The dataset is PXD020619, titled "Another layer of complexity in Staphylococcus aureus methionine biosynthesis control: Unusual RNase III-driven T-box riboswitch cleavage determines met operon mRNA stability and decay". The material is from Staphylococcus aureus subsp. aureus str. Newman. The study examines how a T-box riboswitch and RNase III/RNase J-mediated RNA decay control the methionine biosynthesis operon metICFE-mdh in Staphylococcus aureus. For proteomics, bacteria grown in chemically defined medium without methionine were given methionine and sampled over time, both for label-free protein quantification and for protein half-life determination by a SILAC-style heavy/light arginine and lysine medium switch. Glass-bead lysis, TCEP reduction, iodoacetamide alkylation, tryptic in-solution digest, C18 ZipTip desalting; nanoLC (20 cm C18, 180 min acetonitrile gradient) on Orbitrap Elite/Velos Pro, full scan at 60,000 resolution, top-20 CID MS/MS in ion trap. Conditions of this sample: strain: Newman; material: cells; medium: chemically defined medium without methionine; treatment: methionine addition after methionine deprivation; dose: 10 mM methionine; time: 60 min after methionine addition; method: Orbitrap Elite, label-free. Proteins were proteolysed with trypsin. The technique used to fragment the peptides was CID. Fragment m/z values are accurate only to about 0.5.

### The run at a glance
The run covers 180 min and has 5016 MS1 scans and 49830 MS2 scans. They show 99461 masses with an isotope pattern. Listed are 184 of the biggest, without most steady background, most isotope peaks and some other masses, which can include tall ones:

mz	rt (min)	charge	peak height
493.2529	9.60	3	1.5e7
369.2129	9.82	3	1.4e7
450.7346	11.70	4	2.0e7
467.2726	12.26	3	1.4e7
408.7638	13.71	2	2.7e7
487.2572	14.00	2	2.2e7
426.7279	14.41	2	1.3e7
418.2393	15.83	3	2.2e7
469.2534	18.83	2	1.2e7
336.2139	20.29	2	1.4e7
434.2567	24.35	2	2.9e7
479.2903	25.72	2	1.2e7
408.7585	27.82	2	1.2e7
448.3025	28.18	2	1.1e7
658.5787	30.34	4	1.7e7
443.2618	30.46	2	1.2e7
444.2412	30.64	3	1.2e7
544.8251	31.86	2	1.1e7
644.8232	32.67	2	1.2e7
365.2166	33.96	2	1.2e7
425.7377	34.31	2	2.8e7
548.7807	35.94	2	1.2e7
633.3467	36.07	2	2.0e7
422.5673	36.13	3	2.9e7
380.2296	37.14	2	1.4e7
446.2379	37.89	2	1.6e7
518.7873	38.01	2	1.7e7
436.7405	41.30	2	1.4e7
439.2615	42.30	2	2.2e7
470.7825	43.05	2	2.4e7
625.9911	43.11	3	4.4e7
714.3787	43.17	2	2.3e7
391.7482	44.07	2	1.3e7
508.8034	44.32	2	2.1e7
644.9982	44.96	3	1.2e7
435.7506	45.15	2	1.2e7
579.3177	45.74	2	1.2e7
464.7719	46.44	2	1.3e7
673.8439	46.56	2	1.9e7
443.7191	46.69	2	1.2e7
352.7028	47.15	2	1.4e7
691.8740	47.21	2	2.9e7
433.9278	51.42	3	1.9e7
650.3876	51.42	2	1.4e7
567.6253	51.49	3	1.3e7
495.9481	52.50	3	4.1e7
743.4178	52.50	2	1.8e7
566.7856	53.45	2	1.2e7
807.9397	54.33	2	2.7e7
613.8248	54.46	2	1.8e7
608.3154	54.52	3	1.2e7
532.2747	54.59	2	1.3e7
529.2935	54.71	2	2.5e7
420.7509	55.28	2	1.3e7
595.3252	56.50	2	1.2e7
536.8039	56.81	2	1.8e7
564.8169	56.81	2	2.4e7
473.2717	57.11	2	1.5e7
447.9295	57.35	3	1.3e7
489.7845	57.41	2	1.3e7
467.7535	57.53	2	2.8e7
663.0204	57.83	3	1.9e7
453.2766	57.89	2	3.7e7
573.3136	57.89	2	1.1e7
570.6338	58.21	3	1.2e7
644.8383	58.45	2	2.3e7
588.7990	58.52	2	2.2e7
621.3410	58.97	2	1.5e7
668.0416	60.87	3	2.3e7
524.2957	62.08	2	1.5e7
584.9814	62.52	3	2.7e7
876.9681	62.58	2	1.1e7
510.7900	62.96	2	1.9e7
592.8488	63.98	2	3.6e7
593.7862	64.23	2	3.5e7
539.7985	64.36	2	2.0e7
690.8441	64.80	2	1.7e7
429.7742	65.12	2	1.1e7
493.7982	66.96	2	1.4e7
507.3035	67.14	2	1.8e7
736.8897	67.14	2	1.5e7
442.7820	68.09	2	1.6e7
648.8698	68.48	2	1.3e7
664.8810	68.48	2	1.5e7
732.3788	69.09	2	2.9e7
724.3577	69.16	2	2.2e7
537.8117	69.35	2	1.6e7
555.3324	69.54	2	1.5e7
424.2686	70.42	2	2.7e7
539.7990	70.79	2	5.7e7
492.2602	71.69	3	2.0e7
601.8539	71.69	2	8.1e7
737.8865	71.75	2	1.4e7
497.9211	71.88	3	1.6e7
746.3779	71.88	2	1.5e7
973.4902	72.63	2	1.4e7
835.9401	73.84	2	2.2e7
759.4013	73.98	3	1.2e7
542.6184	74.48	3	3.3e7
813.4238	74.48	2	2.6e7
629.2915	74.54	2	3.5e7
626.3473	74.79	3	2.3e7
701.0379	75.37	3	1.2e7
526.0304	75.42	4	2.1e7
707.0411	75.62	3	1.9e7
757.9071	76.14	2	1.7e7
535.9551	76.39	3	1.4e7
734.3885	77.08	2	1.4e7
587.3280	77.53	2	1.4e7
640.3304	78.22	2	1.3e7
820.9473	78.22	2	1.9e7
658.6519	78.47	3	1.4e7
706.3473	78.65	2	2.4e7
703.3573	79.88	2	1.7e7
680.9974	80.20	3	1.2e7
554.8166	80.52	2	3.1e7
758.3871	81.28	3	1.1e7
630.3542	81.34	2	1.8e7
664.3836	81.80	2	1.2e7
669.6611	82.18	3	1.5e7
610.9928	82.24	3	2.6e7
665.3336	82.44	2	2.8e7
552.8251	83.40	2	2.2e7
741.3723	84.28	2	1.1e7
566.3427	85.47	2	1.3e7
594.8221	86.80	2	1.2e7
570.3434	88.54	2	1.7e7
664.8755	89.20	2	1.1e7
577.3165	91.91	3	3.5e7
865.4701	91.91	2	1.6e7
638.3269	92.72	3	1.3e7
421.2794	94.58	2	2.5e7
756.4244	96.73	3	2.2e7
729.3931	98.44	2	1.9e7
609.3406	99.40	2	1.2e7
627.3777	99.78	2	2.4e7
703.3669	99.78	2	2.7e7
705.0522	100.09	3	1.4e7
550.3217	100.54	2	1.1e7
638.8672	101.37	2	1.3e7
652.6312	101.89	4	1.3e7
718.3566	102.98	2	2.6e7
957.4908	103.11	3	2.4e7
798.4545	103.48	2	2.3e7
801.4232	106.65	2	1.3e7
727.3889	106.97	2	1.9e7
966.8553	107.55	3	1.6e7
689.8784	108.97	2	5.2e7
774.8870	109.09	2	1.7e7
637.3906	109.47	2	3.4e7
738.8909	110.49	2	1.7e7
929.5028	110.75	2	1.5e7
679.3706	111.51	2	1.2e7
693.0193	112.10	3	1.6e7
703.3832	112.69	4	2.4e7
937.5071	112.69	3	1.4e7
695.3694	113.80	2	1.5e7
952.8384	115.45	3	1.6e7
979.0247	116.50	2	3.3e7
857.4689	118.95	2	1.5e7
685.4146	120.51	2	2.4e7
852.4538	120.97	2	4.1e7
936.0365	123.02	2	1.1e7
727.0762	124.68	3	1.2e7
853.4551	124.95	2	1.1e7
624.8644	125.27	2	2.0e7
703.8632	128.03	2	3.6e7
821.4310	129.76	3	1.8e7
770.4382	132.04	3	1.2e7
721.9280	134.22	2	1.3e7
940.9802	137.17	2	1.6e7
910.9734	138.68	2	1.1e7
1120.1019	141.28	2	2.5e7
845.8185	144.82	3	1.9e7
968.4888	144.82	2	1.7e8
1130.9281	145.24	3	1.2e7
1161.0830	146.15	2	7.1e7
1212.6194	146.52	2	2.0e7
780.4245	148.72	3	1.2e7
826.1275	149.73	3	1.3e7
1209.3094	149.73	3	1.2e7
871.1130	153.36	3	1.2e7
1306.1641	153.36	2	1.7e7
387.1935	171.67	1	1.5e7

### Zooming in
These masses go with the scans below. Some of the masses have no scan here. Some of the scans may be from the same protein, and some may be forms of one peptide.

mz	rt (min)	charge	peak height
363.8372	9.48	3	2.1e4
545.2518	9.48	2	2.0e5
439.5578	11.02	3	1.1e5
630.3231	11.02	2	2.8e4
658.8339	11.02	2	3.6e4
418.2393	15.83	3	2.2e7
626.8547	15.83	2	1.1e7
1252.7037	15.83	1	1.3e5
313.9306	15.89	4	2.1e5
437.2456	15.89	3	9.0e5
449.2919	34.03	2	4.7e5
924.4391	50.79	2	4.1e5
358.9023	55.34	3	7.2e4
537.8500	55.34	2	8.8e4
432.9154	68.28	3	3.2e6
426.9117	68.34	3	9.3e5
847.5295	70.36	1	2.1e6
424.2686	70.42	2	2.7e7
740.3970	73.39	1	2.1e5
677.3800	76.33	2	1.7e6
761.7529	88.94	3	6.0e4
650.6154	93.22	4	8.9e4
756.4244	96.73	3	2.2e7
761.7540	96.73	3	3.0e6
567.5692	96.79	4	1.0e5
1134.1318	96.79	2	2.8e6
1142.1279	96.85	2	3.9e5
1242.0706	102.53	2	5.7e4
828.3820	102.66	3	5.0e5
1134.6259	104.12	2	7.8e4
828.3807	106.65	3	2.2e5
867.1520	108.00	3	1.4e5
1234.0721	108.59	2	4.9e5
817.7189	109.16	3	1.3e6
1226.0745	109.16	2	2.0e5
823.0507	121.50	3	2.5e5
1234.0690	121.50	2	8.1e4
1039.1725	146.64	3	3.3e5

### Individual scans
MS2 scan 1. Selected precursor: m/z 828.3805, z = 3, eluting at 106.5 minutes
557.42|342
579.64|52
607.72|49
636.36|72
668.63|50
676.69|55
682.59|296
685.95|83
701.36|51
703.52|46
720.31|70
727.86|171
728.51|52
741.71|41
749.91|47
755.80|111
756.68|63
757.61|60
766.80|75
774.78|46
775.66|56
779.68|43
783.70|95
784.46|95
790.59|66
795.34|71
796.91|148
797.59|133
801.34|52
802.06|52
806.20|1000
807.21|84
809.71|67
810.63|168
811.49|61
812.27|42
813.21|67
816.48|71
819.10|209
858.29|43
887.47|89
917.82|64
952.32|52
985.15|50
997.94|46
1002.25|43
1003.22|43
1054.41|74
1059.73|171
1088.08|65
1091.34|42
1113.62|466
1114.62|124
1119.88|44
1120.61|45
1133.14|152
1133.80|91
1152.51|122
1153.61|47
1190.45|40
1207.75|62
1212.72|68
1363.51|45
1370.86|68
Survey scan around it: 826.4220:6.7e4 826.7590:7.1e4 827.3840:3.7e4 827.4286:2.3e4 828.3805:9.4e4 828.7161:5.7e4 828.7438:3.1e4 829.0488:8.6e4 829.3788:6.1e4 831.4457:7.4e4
Matches:
1. W[+31.9898]FNTNYHYIVPEWDNVEPK, probability 90%
Protein: 5-methyltetrahydropteroyltriglutamate--homocysteine methyltransferase (metE, A6QE38)
Explained peaks:
y6: 701.36
y7: 887.47
y9: 1113.62
y9 2+: 557.42
y10: 1212.72
y17 2+: 1059.73
y18 2+: 1133.14
y18 3+: 755.80
b6: 858.29
b9 2+: 636.36
b10 2+: 685.95
b17 2+: 1120.61
y9 M+1: 1114.62

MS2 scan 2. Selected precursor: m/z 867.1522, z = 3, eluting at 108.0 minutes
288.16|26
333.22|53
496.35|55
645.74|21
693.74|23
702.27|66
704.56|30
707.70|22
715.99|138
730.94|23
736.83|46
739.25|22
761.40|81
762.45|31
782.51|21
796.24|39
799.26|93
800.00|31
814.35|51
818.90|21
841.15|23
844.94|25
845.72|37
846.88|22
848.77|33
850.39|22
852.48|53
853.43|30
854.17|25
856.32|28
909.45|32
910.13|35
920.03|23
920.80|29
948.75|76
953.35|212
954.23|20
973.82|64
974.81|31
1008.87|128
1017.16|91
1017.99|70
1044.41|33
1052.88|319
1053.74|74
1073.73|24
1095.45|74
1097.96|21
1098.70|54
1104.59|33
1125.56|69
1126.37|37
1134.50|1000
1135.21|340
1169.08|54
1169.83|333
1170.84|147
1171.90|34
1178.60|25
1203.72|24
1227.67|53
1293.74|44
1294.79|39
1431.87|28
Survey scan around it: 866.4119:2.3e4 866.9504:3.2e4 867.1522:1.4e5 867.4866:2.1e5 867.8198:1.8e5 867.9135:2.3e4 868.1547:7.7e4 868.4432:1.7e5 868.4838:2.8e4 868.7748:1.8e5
Matches:
1. [+57.0215]-FKYAQSLNVNAHPVIVGPITFVK, probability 55%
2. FK[+57.0215]YAQSLNVNAHPVIVGPITFVK, probability 15%
3. something else, probability 30%
The peaks do not settle the modification site.
Protein: 5-methyltetrahydropteroyltriglutamate--homocysteine methyltransferase (metE, A6QE38), if the peptide is right
Explained peaks, assuming the first:
y6: 704.56
y7: 761.40
y9: 973.82
y11: 1169.83
y15 2+: 796.24
y18 2+: 953.35
y19 2+: 1017.16
y20 2+: 1052.88
y21 2+: 1134.50
y22 3+: 799.26
b2: 333.22
b3: 496.35
b6: 782.51
b11: 1293.74
b12 2+: 715.99
b17 2+: 948.75
y7 M+1: 762.45
y9 M+1: 974.81
y11 M+1: 1170.84
b11 M+1: 1294.79

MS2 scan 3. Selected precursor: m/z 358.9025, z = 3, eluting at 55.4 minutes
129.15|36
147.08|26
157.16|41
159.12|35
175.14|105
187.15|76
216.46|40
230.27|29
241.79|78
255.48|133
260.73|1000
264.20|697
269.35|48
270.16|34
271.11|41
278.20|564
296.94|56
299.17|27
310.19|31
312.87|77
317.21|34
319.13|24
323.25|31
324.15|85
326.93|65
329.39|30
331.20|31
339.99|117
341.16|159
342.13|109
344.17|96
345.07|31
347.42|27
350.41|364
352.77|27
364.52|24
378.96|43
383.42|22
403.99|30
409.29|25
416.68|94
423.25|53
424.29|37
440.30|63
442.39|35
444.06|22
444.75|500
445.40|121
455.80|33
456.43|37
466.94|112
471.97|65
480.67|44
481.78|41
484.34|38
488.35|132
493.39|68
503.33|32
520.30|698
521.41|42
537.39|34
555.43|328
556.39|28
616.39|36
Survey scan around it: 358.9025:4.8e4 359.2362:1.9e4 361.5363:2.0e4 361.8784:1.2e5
Matches:
1. VKTLLPLYK, probability 99%
Protein: 5-methyltetrahydropteroyltriglutamate--homocysteine methyltransferase (metE, A6QE38)
Explained peaks:
y1: 147.08
y2: 310.19
y3: 423.25
y4: 520.30
y4 2+: 260.73
y8 2+: 488.35
b4: 442.39
b5: 555.43
b5 2+: 278.20
y4 M+1: 521.41
b5 M+1: 556.39

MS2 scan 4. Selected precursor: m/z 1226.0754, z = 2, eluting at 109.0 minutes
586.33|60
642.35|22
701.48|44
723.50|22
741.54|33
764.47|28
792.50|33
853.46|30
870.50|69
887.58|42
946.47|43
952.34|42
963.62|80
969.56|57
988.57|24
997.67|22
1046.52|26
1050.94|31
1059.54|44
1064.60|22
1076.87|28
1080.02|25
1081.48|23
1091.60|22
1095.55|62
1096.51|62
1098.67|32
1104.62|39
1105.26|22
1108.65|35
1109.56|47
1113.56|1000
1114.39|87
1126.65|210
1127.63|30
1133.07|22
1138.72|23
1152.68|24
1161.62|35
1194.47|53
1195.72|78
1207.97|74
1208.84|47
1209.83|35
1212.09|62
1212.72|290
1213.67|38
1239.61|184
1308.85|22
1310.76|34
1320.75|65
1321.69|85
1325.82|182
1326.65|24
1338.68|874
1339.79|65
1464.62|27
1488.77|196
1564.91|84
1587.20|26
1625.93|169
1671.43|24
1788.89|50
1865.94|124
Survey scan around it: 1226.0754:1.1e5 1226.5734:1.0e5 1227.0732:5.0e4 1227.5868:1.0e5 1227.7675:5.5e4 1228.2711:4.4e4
Compared with scan 1, this peptide measures about 31.98 Da lighter. The peaks in common include scan 1's y6, y7, y9 and y10.
Matches:
1. WFNTNYHYIVPEWDNVEPK, probability 99%
Protein: 5-methyltetrahydropteroyltriglutamate--homocysteine methyltransferase (metE, A6QE38)
Explained peaks:
y5: 586.33
y6: 701.48
y7: 887.58
y9: 1113.56
y10: 1212.72
y11: 1325.82
y12: 1488.77
y13: 1625.93
y14: 1788.89
b7: 963.62
b8: 1126.65
b9: 1239.61
b10: 1338.68
b12: 1564.91
b14: 1865.94
y7-NH3: 870.50
y9-NH3: 1096.51
y10-NH3: 1195.72
y11-NH3: 1308.85
b7-NH3: 946.47
b8-H2O: 1108.65
b8-NH3: 1109.56
b10-H2O: 1320.75
b10-NH3: 1321.69
a8: 1098.67
a10: 1310.76
y9 M+1: 1114.39
b8 M+1: 1127.63
y10 M+1: 1213.67
y11 M+1: 1326.65
b10 M+1: 1339.79

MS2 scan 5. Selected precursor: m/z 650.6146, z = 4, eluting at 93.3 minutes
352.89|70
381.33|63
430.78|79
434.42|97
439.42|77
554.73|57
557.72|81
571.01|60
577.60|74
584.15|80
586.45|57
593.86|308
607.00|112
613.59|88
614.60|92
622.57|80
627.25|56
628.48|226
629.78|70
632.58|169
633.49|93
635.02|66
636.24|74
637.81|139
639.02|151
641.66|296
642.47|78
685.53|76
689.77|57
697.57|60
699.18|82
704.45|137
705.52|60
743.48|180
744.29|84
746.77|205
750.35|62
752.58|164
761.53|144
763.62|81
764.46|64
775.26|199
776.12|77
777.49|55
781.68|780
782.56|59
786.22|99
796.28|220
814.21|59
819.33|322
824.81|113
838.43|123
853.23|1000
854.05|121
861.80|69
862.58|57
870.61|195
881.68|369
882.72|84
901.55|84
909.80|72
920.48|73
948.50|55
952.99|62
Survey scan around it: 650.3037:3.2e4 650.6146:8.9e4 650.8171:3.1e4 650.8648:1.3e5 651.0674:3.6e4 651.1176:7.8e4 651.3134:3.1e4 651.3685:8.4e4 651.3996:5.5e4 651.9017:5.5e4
Matches: no reliable match

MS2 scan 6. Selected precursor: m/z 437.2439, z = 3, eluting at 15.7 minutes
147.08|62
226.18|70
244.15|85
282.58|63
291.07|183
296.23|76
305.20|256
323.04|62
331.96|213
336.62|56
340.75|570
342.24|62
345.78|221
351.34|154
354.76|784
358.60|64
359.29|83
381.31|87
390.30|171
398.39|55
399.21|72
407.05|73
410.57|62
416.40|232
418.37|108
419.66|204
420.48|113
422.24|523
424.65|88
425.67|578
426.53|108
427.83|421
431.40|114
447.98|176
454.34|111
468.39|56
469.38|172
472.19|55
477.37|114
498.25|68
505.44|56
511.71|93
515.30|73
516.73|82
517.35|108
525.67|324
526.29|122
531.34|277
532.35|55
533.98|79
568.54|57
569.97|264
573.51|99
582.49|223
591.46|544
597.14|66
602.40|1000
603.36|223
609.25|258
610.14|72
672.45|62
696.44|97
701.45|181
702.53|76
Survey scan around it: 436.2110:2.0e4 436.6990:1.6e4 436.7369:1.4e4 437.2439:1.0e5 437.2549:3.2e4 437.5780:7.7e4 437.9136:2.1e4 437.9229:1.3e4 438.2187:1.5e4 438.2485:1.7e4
Matches:
1. GNK[+57.0215]DHVASALIK, probability 35%
2. [+57.0215]-GNKDHVASALIK, probability 30%
3. GNKD[+57.0215]HVASALIK, probability 10%
4. something else, probability 25%
The peaks do not settle the modification site.
Protein: 5-methyltetrahydropteroyltriglutamate--homocysteine methyltransferase (metE, A6QE38), if the peptide is right
Explained peaks, assuming the first:
y1: 147.08
y5: 531.34
y6: 602.40
y7: 701.45
y7 2+: 351.34
y8 2+: 419.66
y9 2+: 477.37
y10 2+: 569.97
b4: 472.19
b5: 609.25
b5 2+: 305.20
b6 2+: 354.76
b7 2+: 390.30
b9 2+: 469.38
b10 2+: 525.67
b11 2+: 582.49
b7-H2O 2+: 381.31
b11-H2O 2+: 573.51
precursor-H2O 3+: 431.40
y5 M+1: 532.35
y6 M+1: 603.36
b5 M+1: 610.14
y7 M+1: 702.53

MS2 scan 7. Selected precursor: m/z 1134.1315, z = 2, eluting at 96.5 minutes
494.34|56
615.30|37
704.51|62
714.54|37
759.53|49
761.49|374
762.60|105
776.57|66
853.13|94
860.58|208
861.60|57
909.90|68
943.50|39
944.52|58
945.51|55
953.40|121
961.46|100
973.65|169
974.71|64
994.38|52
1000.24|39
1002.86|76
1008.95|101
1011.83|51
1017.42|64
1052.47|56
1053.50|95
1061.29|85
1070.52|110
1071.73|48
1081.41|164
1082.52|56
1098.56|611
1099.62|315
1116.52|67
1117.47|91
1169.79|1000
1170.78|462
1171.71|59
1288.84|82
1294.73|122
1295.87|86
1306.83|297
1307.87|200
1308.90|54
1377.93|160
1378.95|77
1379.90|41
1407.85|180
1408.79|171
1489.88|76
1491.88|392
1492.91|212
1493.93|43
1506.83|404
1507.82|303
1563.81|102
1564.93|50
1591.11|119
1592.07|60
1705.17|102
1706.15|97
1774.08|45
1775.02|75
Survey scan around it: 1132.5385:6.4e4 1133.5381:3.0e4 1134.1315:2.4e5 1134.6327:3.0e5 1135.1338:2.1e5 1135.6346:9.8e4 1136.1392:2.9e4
Matches:
1. YAQSLNVNAHPVIVGPITFVK, probability 99%
Protein: 5-methyltetrahydropteroyltriglutamate--homocysteine methyltransferase (metE, A6QE38)
Explained peaks:
y4: 494.34
y6: 704.51
y7: 761.49
y8: 860.58
y9: 973.65
y11: 1169.79
y12: 1306.83
y13: 1377.93
y14: 1491.88
y15: 1591.11
y16: 1705.17
y16 2+: 853.13
y18 2+: 953.40
b7: 776.57
b9: 961.46
b10: 1098.56
b12: 1294.73
b13: 1407.85
b14: 1506.83
b15: 1563.81
b17: 1774.08
b20 2+: 1061.29
y12-H2O: 1288.84
b7-NH3: 759.53
b9-H2O: 943.50
b9-NH3: 944.52
b14-NH3: 1489.88
y7 M+1: 762.60
y8 M+1: 861.60
y9 M+1: 974.71
b10 M+1: 1099.62
y11 M+1: 1170.78
b12 M+1: 1295.87
y12 M+1: 1307.87
y13 M+1: 1378.95
b13 M+1: 1408.79
y14 M+1: 1492.91
b14 M+1: 1507.82
b15 M+1: 1564.93
y15 M+1: 1592.07
y16 M+1: 1706.15

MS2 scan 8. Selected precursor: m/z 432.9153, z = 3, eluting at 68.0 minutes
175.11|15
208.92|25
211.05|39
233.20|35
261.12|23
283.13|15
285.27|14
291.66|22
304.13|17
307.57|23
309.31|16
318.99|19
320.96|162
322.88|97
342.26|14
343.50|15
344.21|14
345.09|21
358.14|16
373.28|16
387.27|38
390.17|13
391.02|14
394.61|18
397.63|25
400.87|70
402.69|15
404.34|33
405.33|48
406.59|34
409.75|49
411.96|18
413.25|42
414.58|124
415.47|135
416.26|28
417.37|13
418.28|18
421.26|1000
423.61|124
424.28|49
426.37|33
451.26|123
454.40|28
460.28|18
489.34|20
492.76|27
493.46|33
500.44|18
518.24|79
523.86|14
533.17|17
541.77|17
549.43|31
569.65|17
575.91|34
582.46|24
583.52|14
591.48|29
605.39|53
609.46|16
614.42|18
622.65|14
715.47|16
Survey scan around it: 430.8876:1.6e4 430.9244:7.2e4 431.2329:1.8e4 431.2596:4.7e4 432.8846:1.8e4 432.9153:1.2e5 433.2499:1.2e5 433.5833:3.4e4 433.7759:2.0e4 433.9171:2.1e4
Matches:
1. KLVIQTYFER, probability 98%
Protein: 5-methyltetrahydropteroyltriglutamate--homocysteine methyltransferase (metE, A6QE38)
Explained peaks:
y3: 451.26
b4: 454.40
b5: 582.46
b5 2+: 291.66
b7 2+: 423.61
b7-H2O 2+: 414.58

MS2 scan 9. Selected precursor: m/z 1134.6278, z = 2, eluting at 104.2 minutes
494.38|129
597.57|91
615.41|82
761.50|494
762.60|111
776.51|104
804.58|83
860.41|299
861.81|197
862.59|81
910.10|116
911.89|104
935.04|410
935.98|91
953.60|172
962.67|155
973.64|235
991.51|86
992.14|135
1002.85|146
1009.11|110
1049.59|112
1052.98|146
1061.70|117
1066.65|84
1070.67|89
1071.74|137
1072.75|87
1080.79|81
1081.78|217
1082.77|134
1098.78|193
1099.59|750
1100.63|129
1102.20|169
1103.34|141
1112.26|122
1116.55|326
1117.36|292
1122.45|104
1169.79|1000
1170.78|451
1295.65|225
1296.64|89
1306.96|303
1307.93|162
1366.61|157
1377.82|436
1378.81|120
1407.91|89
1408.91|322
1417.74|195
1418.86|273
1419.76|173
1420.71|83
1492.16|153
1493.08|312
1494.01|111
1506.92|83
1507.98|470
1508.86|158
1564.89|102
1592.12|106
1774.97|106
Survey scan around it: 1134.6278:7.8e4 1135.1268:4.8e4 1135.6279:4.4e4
Against scan 7, this peptide measures about 0.99 Da heavier. Shared peaks include that scan's y4, y7, y8, y9, y11, y12, y13 and y18 2+.
Matches:
1. YAQSLNVN[+0.9840]AHPVIVGPITFVK, probability 95%
Protein: 5-methyltetrahydropteroyltriglutamate--homocysteine methyltransferase (metE, A6QE38)
Explained peaks:
y4: 494.38
y7: 761.50
y8: 860.41
y9: 973.64
y11: 1169.79
y12: 1306.96
y13: 1377.82
y14: 1493.08
y15: 1592.12
y17 2+: 910.10
y18 2+: 953.60
b7: 776.51
b9: 962.67
b10: 1099.59
b12: 1295.65
b13: 1408.91
b14: 1507.98
b15: 1564.89
b17: 1774.97
y7 M+1: 762.60
b10 M+1: 1100.63
y11 M+1: 1170.78
b12 M+1: 1296.64
y12 M+1: 1307.93
y13 M+1: 1378.81
y14 M+1: 1494.01
b14 M+1: 1508.86

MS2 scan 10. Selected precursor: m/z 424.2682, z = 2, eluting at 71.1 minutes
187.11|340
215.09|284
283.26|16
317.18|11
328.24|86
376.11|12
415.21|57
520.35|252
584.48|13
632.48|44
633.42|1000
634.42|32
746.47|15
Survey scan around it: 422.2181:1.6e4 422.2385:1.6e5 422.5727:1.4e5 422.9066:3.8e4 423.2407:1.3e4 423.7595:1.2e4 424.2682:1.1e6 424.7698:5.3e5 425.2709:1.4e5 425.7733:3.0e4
Compared with scan 3, the neutral mass is about 227.16 Da lighter. Shared peaks include that scan's y4. Shifted by that mass: scan 3's b4 to 215.09 (b2 here), b5 to 328.24 (b3 here).
Matches:
1. TLLPLYK, probability 98%
Protein: 5-methyltetrahydropteroyltriglutamate--homocysteine methyltransferase (metE, A6QE38)
Explained peaks:
y4: 520.35
y5: 633.42
y6: 746.47
b2: 215.09
b3: 328.24
a2: 187.11
precursor-H2O 2+: 415.21
y5 M+1: 634.42

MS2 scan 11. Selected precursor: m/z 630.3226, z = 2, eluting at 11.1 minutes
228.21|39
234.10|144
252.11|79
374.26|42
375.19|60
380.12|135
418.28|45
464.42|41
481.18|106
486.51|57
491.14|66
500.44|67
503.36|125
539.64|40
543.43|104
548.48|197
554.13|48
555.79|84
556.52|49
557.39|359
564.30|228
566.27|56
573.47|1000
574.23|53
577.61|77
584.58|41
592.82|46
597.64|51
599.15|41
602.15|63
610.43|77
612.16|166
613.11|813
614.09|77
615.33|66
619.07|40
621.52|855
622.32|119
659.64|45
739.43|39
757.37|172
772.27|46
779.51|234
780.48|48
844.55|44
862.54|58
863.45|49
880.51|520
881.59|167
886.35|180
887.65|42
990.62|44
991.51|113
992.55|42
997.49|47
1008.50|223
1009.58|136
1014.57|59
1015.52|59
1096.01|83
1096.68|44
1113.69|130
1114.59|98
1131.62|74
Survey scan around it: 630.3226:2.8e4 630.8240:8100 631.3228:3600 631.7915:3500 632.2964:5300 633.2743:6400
Matches:
1. GGHQTFEEKVK, probability 99%
Protein: 5-methyltetrahydropteroyltriglutamate--homocysteine methyltransferase (metE, A6QE38)
Explained peaks:
y3: 374.26
y4: 503.36
y6: 779.51
y7: 880.51
y8: 1008.50
y9 2+: 573.47
b3: 252.11
b4: 380.12
b5: 481.18
b7: 757.37
b8: 886.35
b9: 1014.57
b10: 1113.69
b10 2+: 557.39
y2-H2O: 228.21
y7-H2O: 862.54
y8-H2O: 990.62
y8-NH3: 991.51
y9-H2O 2+: 564.30
b3-H2O: 234.10
b6-H2O: 610.43
b7-H2O: 739.43
b9-NH3: 997.49
precursor-H2O 2+: 621.52
y6 M+1: 780.48
y7 M+1: 881.59
y8-NH3 M+1: 992.55
y8 M+1: 1009.58
b10 M+1: 1114.59

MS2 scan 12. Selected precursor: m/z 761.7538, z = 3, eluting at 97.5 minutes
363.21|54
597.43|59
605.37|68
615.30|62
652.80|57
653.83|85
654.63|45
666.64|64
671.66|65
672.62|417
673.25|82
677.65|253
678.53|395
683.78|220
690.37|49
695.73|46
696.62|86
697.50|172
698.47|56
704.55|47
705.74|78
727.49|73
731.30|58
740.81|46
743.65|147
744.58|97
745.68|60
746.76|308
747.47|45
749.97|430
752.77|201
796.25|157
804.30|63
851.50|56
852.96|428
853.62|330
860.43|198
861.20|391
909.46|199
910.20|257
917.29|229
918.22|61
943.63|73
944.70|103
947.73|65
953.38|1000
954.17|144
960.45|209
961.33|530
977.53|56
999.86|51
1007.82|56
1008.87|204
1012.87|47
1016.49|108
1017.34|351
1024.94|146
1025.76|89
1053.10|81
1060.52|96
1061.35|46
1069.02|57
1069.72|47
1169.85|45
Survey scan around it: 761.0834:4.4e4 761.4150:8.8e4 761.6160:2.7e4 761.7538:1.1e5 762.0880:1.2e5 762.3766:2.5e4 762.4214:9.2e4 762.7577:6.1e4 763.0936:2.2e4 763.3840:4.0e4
Matches: no confident match

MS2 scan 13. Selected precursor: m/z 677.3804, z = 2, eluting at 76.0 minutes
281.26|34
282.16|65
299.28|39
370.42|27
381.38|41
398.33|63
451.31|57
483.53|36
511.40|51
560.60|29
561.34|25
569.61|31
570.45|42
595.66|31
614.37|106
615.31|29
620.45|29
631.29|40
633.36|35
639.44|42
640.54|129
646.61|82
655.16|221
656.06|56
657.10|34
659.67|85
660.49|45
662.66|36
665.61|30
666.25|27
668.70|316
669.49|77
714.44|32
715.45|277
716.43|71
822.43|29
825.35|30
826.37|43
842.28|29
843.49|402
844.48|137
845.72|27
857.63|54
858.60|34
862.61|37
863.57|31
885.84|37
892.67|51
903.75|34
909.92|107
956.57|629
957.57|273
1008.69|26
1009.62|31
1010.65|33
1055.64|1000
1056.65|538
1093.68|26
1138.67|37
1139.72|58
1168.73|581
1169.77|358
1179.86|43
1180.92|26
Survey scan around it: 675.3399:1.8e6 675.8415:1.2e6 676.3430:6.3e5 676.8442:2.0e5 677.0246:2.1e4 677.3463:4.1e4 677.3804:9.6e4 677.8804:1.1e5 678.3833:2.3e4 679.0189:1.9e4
Relative to scan 8, this peptide measures about 57.02 Da heavier. The peaks in common include scan 8's y3. Moved by the same mass: scan 8's b4 to 511.40, b5 to 639.44.
Matches:
1. [+57.0215]-KLVIQTYFER, probability 60%
2. K[+57.0215]LVIQTYFER, probability 30%
The peaks do not settle the modification site.
Protein: 5-methyltetrahydropteroyltriglutamate--homocysteine methyltransferase (metE, A6QE38)
Explained peaks, assuming the first:
y3: 451.31
y4: 614.37
y5: 715.45
y6: 843.49
y7: 956.57
y8: 1055.64
y9: 1168.73
b2: 299.28
b3: 398.33
b4: 511.40
b5: 639.44
b7: 903.75
b9: 1179.86
b2-H2O: 281.26
b2-NH3: 282.16
b3-NH3: 381.38
a3: 370.42
a4: 483.53
precursor-H2O 2+: 668.70
y4 M+1: 615.31
y5 M+1: 716.43
y6 M+1: 844.48
y7 M+1: 957.57
y8 M+1: 1056.65
y9 M+1: 1169.77
b9 M+1: 1180.92

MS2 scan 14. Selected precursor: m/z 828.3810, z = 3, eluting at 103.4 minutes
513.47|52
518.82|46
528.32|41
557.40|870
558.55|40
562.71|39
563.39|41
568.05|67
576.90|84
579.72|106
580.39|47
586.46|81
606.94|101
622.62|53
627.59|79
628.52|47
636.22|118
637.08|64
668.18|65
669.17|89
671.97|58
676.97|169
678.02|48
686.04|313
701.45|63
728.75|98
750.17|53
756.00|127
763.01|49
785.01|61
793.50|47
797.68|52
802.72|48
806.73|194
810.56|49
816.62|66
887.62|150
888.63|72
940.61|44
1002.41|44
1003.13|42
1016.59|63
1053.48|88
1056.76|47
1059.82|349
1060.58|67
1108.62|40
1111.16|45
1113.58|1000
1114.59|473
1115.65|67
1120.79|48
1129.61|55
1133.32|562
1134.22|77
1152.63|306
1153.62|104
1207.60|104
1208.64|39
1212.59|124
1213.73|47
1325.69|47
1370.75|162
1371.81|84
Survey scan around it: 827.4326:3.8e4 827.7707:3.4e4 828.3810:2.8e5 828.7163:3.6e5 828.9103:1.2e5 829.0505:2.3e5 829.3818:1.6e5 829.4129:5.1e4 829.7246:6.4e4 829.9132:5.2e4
Same precursor as scan 1, but 3 min earlier. The peaks in common include scan 1's y6, y7, y9, y9 2+, y10, y17 2+, y18 2+ and y18 3+.
Matches:
1. W[+31.9898]FNTNYHYIVPEWDNVEPK, probability 90%
Protein: 5-methyltetrahydropteroyltriglutamate--homocysteine methyltransferase (metE, A6QE38)
Explained peaks:
y5: 586.46
y6: 701.45
y7: 887.62
y8: 1016.59
y9: 1113.58
y9 2+: 557.40
y10: 1212.59
y10 2+: 606.94
y11: 1325.69
y17 2+: 1059.82
y18 2+: 1133.32
y18 3+: 756.00
b8 2+: 579.72
b9 2+: 636.22
b10: 1370.75
b10 2+: 686.04
b17 2+: 1120.79
b4-H2O: 563.39
b10-H2O 2+: 676.97
y7 M+1: 888.63
y9 M+1: 1114.59
y10 M+1: 1213.73
b10 M+1: 1371.81

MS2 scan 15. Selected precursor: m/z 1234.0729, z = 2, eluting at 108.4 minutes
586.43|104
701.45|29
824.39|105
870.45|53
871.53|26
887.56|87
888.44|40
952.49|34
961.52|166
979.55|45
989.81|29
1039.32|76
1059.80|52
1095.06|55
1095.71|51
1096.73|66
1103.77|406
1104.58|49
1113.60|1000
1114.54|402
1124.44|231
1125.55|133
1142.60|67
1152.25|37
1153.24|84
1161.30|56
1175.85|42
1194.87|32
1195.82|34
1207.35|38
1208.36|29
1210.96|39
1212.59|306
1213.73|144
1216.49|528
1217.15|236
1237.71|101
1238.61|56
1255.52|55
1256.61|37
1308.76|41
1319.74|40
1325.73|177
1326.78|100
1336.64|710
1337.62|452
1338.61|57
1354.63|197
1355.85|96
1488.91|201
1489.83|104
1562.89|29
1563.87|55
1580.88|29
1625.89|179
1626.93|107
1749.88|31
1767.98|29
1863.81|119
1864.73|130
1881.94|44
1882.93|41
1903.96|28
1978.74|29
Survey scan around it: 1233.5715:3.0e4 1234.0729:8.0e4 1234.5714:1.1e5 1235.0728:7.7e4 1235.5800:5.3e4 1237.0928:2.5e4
Relative to scan 4, the neutral mass is about 15.99 Da heavier. The peaks in common include that scan's y5, y6, y7, y9, y10, y11, y12 and y13. Moved by the same mass: scan 4's b7 to 979.55, b8 to 1142.60, b9 to 1255.52, b10 to 1354.63, b12 to 1580.88.
Matches:
1. W[+15.9949]FNTNYHYIVPEWDNVEPK, probability 70%
2. something else, probability 30%
Protein: 5-methyltetrahydropteroyltriglutamate--homocysteine methyltransferase (metE, A6QE38), if the peptide is right
Explained peaks:
y5: 586.43
y6: 701.45
y7: 887.56
y9: 1113.60
y10: 1212.59
y11: 1325.73
y12: 1488.91
y13: 1625.89
y17 2+: 1059.80
b7: 979.55
b8: 1142.60
b9: 1255.52
b10: 1354.63
b12: 1580.88
b14: 1881.94
y7-NH3: 870.45
y9-H2O: 1095.71
y11-NH3: 1308.76
b6-H2O: 824.39
b7-H2O: 961.52
b8-H2O: 1124.44
b9-H2O: 1237.71
b10-H2O: 1336.64
b12-H2O: 1562.89
b12-NH3: 1563.87
b13-NH3: 1749.88
b14-H2O: 1863.81
b17-H2O 2+: 1103.77
y7-NH3 M+1: 871.53
y7 M+1: 888.44
y9 M+1: 1114.54
y10 M+1: 1213.73
b9 M+1: 1256.61
y11 M+1: 1326.78
b10-H2O M+1: 1337.62
y12 M+1: 1489.83
y13 M+1: 1626.93
b14-H2O M+1: 1864.73
b14 M+1: 1882.93

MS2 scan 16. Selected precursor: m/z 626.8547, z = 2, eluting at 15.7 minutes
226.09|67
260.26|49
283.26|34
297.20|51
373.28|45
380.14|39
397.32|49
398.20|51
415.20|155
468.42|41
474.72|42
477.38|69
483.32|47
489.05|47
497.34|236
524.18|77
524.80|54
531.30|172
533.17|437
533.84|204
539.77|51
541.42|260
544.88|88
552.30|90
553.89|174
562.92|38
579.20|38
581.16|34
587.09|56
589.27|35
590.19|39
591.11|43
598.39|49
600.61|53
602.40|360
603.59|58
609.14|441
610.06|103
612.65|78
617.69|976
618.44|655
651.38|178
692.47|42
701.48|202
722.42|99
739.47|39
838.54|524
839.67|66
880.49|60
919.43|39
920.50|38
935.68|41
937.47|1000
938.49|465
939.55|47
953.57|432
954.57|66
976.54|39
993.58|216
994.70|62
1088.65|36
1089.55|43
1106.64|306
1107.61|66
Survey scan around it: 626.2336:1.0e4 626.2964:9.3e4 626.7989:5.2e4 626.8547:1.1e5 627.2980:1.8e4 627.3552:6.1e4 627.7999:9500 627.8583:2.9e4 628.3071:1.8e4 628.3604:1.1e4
Matches:
1. GNKDHVASALIK, probability 99%
Protein: 5-methyltetrahydropteroyltriglutamate--homocysteine methyltransferase (metE, A6QE38)
Explained peaks:
y2: 260.26
y3: 373.28
y5: 531.30
y6: 602.40
y7: 701.48
y8: 838.54
y9: 953.57
y9 2+: 477.38
y10 2+: 541.42
y11 2+: 598.39
b4: 415.20
b5: 552.30
b6: 651.38
b7: 722.42
b9: 880.49
b10: 993.58
b10 2+: 497.34
b11: 1106.64
b11 2+: 553.89
b3-NH3: 283.26
b4-H2O: 397.32
b4-NH3: 398.20
b10-NH3: 976.54
b11-H2O: 1088.65
b11-NH3: 1089.55
b11-H2O 2+: 544.88
a5: 524.18
precursor-H2O 2+: 617.69
y6 M+1: 603.59
y8 M+1: 839.67
y9 M+1: 954.57
b10 M+1: 994.70
b11 M+1: 1107.61

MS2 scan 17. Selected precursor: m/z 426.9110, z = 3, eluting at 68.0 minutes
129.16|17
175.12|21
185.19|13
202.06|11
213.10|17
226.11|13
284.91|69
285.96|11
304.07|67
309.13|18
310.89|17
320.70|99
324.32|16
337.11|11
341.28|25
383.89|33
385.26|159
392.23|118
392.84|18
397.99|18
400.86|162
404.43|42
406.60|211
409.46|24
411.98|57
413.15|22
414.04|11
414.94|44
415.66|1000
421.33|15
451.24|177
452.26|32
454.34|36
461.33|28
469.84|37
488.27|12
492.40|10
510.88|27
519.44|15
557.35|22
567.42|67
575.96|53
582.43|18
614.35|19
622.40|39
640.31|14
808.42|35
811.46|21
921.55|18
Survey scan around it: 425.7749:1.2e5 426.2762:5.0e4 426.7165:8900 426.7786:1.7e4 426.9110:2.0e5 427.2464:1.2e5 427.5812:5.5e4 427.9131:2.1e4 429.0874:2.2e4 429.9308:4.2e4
Relative to scan 8, the neutral mass is about 18.01 Da lighter. Shared peaks include scan 8's b4 and y3. Shifted by that mass, divided by the ion's charge: scan 8's b7 2+ to 414.94.
Matches:
1. KLVIQT[-18.0106]YFER, probability 90%
Protein: 5-methyltetrahydropteroyltriglutamate--homocysteine methyltransferase (metE, A6QE38)
Explained peaks:
y1: 175.12
y2: 304.07
y3: 451.24
y7 2+: 469.84
y9 2+: 575.96
b3: 341.28
b4: 454.34
b7 2+: 414.94
y6-NH3: 808.42
b7-NH3: 811.46
b7-NH3 2+: 406.60
y3 M+1: 452.26

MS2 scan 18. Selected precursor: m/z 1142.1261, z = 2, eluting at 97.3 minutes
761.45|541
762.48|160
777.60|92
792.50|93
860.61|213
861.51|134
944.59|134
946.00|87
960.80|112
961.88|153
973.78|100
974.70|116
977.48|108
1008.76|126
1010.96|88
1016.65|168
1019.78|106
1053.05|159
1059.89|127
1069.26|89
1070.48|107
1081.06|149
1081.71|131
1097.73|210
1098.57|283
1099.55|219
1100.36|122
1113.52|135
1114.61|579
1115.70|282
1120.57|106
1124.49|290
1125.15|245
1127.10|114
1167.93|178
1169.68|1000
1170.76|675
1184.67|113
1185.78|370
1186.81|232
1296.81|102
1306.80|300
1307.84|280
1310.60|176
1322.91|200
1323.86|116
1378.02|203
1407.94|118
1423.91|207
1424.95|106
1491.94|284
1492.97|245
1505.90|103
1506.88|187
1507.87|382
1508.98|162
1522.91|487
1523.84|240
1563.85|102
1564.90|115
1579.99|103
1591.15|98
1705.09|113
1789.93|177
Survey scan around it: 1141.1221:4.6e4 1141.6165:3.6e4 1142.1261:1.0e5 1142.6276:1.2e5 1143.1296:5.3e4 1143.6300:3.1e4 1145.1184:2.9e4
Matches: no confident match

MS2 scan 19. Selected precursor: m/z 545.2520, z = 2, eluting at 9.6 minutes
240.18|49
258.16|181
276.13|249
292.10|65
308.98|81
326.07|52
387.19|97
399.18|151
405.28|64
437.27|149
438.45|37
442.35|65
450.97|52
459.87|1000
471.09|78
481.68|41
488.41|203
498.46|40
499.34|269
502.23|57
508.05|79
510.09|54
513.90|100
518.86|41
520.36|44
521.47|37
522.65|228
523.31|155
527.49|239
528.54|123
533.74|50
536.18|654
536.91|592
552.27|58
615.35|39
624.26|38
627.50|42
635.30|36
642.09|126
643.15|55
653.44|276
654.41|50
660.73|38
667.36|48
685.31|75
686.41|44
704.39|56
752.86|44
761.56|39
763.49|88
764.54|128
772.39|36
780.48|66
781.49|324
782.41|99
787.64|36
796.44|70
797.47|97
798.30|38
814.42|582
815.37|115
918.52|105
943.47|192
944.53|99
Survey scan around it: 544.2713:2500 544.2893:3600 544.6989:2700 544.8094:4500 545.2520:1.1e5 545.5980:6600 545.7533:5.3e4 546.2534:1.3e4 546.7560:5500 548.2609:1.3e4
Matches:
1. [+57.0215]-GGHQTFEEK, probability 90%
Protein: 5-methyltetrahydropteroyltriglutamate--homocysteine methyltransferase (metE, A6QE38)
Explained peaks:
y2: 276.13
y3: 405.28
y4: 552.27
y5: 653.44
y6: 781.49
y7: 918.52
y7 2+: 459.87
y8 2+: 488.41
b4: 437.27
b6: 685.31
b7: 814.42
b8: 943.47
y2-H2O: 258.16
y3-H2O: 387.19
y5-H2O: 635.30
y6-H2O: 763.49
b5-H2O: 520.36
b6-H2O: 667.36
b7-H2O: 796.44
b7-NH3: 797.47
precursor-H2O 2+: 536.18
b4 M+1: 438.45
y5 M+1: 654.41
b6 M+1: 686.41
y6 M+1: 782.41
b7-NH3 M+1: 798.30
b7 M+1: 815.37
b8 M+1: 944.53

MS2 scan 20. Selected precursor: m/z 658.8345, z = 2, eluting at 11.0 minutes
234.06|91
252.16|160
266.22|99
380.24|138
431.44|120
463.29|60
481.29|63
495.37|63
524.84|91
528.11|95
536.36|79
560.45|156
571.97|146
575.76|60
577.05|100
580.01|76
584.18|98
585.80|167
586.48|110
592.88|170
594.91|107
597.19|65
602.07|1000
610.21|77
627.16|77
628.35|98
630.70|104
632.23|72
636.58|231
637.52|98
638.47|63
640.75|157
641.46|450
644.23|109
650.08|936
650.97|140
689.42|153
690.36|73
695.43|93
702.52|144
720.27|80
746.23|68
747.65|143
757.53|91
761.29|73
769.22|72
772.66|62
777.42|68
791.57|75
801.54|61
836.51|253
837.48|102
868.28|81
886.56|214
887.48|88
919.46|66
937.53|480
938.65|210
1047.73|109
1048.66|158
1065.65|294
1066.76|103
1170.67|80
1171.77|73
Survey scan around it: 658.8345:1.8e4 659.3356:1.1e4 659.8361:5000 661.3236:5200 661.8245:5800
Against scan 11, this peptide measures about 57.02 Da heavier. Shared peaks include scan 11's b3, b4, b5, b7 and b8. Moved by the same mass, divided by the ion's charge: that scan's b10 to 1170.67, b10 2+ to 585.80, y3 to 431.44, y4 to 560.45, y6 to 836.51.
Matches:
1. GGHQTFEEK[+57.0215]VK, probability 90%
Protein: 5-methyltetrahydropteroyltriglutamate--homocysteine methyltransferase (metE, A6QE38)
Explained peaks:
y3: 431.44
y4: 560.45
y5: 689.42
y6: 836.51
y7: 937.53
y8: 1065.65
y9 2+: 602.07
b3: 252.16
b4: 380.24
b5: 481.29
b6: 628.35
b7: 757.53
b8: 886.56
b9 2+: 536.36
b10: 1170.67
b10 2+: 585.80
y7-H2O: 919.46
b5-H2O: 463.29
b6-H2O: 610.21
precursor-H2O 2+: 650.08
y5 M+1: 690.36
y6 M+1: 837.48
b8 M+1: 887.48
y7 M+1: 938.65
y8 M+1: 1066.76
b10 M+1: 1171.77

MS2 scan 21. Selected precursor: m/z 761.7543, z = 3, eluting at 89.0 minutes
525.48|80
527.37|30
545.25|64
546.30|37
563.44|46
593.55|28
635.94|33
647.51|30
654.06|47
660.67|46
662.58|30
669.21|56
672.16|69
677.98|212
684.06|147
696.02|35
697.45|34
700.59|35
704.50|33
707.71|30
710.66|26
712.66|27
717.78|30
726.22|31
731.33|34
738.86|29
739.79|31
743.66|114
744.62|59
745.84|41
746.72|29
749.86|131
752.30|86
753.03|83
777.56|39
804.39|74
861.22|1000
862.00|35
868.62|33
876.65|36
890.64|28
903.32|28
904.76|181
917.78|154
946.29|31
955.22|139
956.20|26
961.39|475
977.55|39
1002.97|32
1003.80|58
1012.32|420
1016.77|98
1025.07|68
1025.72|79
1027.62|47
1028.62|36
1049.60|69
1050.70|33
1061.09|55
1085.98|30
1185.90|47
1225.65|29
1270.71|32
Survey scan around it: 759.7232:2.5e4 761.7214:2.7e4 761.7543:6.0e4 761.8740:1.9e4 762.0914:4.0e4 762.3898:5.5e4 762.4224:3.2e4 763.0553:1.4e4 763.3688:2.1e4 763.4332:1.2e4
Matches:
1. YAQSLNVNAHP[+15.9949]VIVGPITFVK, probability 30%
2. YAQSLNVNAHPVIVGP[+15.9949]ITFVK, probability 15%
3. something else, probability 55%
The peaks do not settle the modification site.
Protein: 5-methyltetrahydropteroyltriglutamate--homocysteine methyltransferase (metE, A6QE38), if the peptide is right
Explained peaks, assuming the first:
y6: 704.50
y11 2+: 593.55
y13 2+: 697.45
y16 2+: 861.22
y17 2+: 917.78
y19 2+: 1025.07
y19 3+: 684.06
y19-H2O 3+: 677.98
b5-H2O: 545.25
b14-H2O 2+: 753.03
b9 or y18 2+: 961.39

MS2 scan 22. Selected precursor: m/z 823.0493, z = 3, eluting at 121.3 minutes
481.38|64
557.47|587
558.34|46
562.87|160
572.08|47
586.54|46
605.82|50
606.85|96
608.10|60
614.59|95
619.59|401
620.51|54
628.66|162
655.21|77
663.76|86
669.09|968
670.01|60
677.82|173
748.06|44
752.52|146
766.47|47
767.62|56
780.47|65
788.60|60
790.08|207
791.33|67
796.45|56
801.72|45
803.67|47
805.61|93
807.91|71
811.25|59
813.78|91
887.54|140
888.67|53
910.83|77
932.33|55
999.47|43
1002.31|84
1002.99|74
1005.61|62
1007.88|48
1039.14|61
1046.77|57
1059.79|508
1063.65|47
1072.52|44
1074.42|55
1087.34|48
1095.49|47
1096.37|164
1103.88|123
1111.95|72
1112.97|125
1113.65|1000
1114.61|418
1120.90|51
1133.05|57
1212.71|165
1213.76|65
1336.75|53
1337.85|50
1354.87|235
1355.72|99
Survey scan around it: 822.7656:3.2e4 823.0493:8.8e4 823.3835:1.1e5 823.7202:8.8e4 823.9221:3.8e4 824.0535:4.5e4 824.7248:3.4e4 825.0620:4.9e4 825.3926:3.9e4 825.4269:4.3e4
Relative to scan 4, the neutral mass is about 15.99 Da heavier. Recurring here: that scan's y5, y7, y9 and y10. Moved by the same mass: scan 4's b10 to 1354.87.
Matches:
1. W[+15.9949]FNTNYHYIVPEWDNVEPK, probability 90%
Protein: 5-methyltetrahydropteroyltriglutamate--homocysteine methyltransferase (metE, A6QE38)
Explained peaks:
y5: 586.54
y7: 887.54
y9: 1113.65
y9 2+: 557.47
y10: 1212.71
y10 2+: 606.85
y11 2+: 663.76
y13 2+: 813.78
y17 2+: 1059.79
y18 2+: 1133.05
b9 2+: 628.66
b10: 1354.87
b10 2+: 677.82
b17 2+: 1112.97
b9-H2O 2+: 619.59
b10-H2O: 1336.75
b17-H2O 2+: 1103.88
y16 3+ or b10-H2O 2+: 669.09
y7 M+1: 888.67
y9 M+1: 1114.61
y10 M+1: 1213.76
b10-H2O M+1: 1337.85
b10 M+1: 1355.72

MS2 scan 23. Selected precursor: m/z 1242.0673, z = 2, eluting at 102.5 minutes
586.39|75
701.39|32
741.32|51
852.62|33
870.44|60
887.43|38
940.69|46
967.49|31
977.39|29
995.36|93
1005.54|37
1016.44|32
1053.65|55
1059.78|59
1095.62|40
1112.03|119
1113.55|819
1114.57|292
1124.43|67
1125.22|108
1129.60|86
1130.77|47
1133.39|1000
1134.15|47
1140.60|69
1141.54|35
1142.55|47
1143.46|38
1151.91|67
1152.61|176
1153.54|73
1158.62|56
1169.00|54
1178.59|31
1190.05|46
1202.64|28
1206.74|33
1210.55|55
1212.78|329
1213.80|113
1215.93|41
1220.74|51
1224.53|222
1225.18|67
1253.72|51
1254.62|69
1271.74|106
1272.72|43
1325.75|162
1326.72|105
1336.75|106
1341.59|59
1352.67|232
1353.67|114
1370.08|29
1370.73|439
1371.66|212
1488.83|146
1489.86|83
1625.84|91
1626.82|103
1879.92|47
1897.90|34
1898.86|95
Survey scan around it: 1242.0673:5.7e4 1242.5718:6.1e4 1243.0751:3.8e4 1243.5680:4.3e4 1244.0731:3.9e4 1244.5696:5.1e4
Same neutral mass as scan 1, in a different charge state, but 4 min earlier. The peaks in common include scan 1's y6, y7, y9, y10, y17 2+ and y18 2+.
Matches:
1. W[+31.9898]FNTNYHYIVPEWDNVEPK, probability 90%
Protein: 5-methyltetrahydropteroyltriglutamate--homocysteine methyltransferase (metE, A6QE38)
Explained peaks:
y5: 586.39
y6: 701.39
y7: 887.43
y8: 1016.44
y9: 1113.55
y10: 1212.78
y11: 1325.75
y12: 1488.83
y13: 1625.84
y17 2+: 1059.78
y18 2+: 1133.39
b7: 995.36
b8: 1158.62
b9: 1271.74
b10: 1370.73
b14: 1897.90
y7-NH3: 870.44
y9-H2O: 1095.62
b7-H2O: 977.39
b8-H2O: 1140.60
b9-H2O: 1253.72
b9-NH3: 1254.62
b10-H2O: 1352.67
b14-H2O: 1879.92
a7: 967.49
y9 M+1: 1114.57
y10 M+1: 1213.80
b9 M+1: 1272.72
y11 M+1: 1326.72
b10 M+1: 1371.66
y12 M+1: 1489.86
y13 M+1: 1626.82

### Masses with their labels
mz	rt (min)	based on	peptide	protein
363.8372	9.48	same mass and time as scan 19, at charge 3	[+57.0215]-GGHQTFEEK	metE
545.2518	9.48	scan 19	[+57.0215]-GGHQTFEEK	metE
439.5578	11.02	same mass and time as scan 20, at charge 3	GGHQTFEEK[+57.0215]VK	metE
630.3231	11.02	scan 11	GGHQTFEEKVK	metE
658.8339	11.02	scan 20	GGHQTFEEK[+57.0215]VK	metE
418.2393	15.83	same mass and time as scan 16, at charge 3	GNKDHVASALIK	metE
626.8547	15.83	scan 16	GNKDHVASALIK	metE
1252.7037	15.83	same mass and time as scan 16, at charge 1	GNKDHVASALIK	metE
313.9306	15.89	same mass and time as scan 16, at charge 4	GNKDHVASALIK	metE
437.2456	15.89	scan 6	GNK[+57.0215]DHVASALIK (only a guess)	metE, if the peptide is right
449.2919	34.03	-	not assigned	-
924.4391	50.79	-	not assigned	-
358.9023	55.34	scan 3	VKTLLPLYK	metE
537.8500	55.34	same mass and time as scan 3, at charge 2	VKTLLPLYK	metE
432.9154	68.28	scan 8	KLVIQTYFER	metE
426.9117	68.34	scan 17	KLVIQT[-18.0106]YFER	metE
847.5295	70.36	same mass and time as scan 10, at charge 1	TLLPLYK	metE
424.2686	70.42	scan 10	TLLPLYK	metE
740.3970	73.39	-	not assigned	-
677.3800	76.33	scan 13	[+57.0215]-KLVIQTYFER (site uncertain)	metE
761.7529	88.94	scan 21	YAQSLNVNAHP[+15.9949]VIVGPITFVK (only a guess)	metE, if the peptide is right
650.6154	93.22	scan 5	not assigned	-
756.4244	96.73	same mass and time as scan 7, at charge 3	YAQSLNVNAHPVIVGPITFVK	metE
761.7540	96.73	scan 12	not assigned	-
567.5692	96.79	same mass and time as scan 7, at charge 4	YAQSLNVNAHPVIVGPITFVK	metE
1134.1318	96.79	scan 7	YAQSLNVNAHPVIVGPITFVK	metE
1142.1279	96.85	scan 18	not assigned	-
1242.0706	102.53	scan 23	W[+31.9898]FNTNYHYIVPEWDNVEPK	metE
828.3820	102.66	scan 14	W[+31.9898]FNTNYHYIVPEWDNVEPK	metE
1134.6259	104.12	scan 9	YAQSLNVN[+0.9840]AHPVIVGPITFVK	metE
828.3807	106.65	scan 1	W[+31.9898]FNTNYHYIVPEWDNVEPK	metE
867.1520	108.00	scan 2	[+57.0215]-FKYAQSLNVNAHPVIVGPITFVK (uncertain)	metE, if the peptide is right
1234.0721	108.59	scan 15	W[+15.9949]FNTNYHYIVPEWDNVEPK (uncertain)	metE, if the peptide is right
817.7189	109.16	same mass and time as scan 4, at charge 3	WFNTNYHYIVPEWDNVEPK	metE
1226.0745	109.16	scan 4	WFNTNYHYIVPEWDNVEPK	metE
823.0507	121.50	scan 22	W[+15.9949]FNTNYHYIVPEWDNVEPK	metE
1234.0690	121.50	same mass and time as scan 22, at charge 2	W[+15.9949]FNTNYHYIVPEWDNVEPK	metE
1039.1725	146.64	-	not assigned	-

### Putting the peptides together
- Scans 1, 3, 4, 7, 8, 9, 10, 11, 13, 14, 16, 17, 19, 20, 22 and 23: 8 peptides of 5-methyltetrahydropteroyltriglutamate--homocysteine methyltransferase (metE, A6QE38). These scans cover residues 101-131, 143-163, 167-184 and 232-241 of its 742 residues. Scans 2, 6, 15 and 21 may belong here too.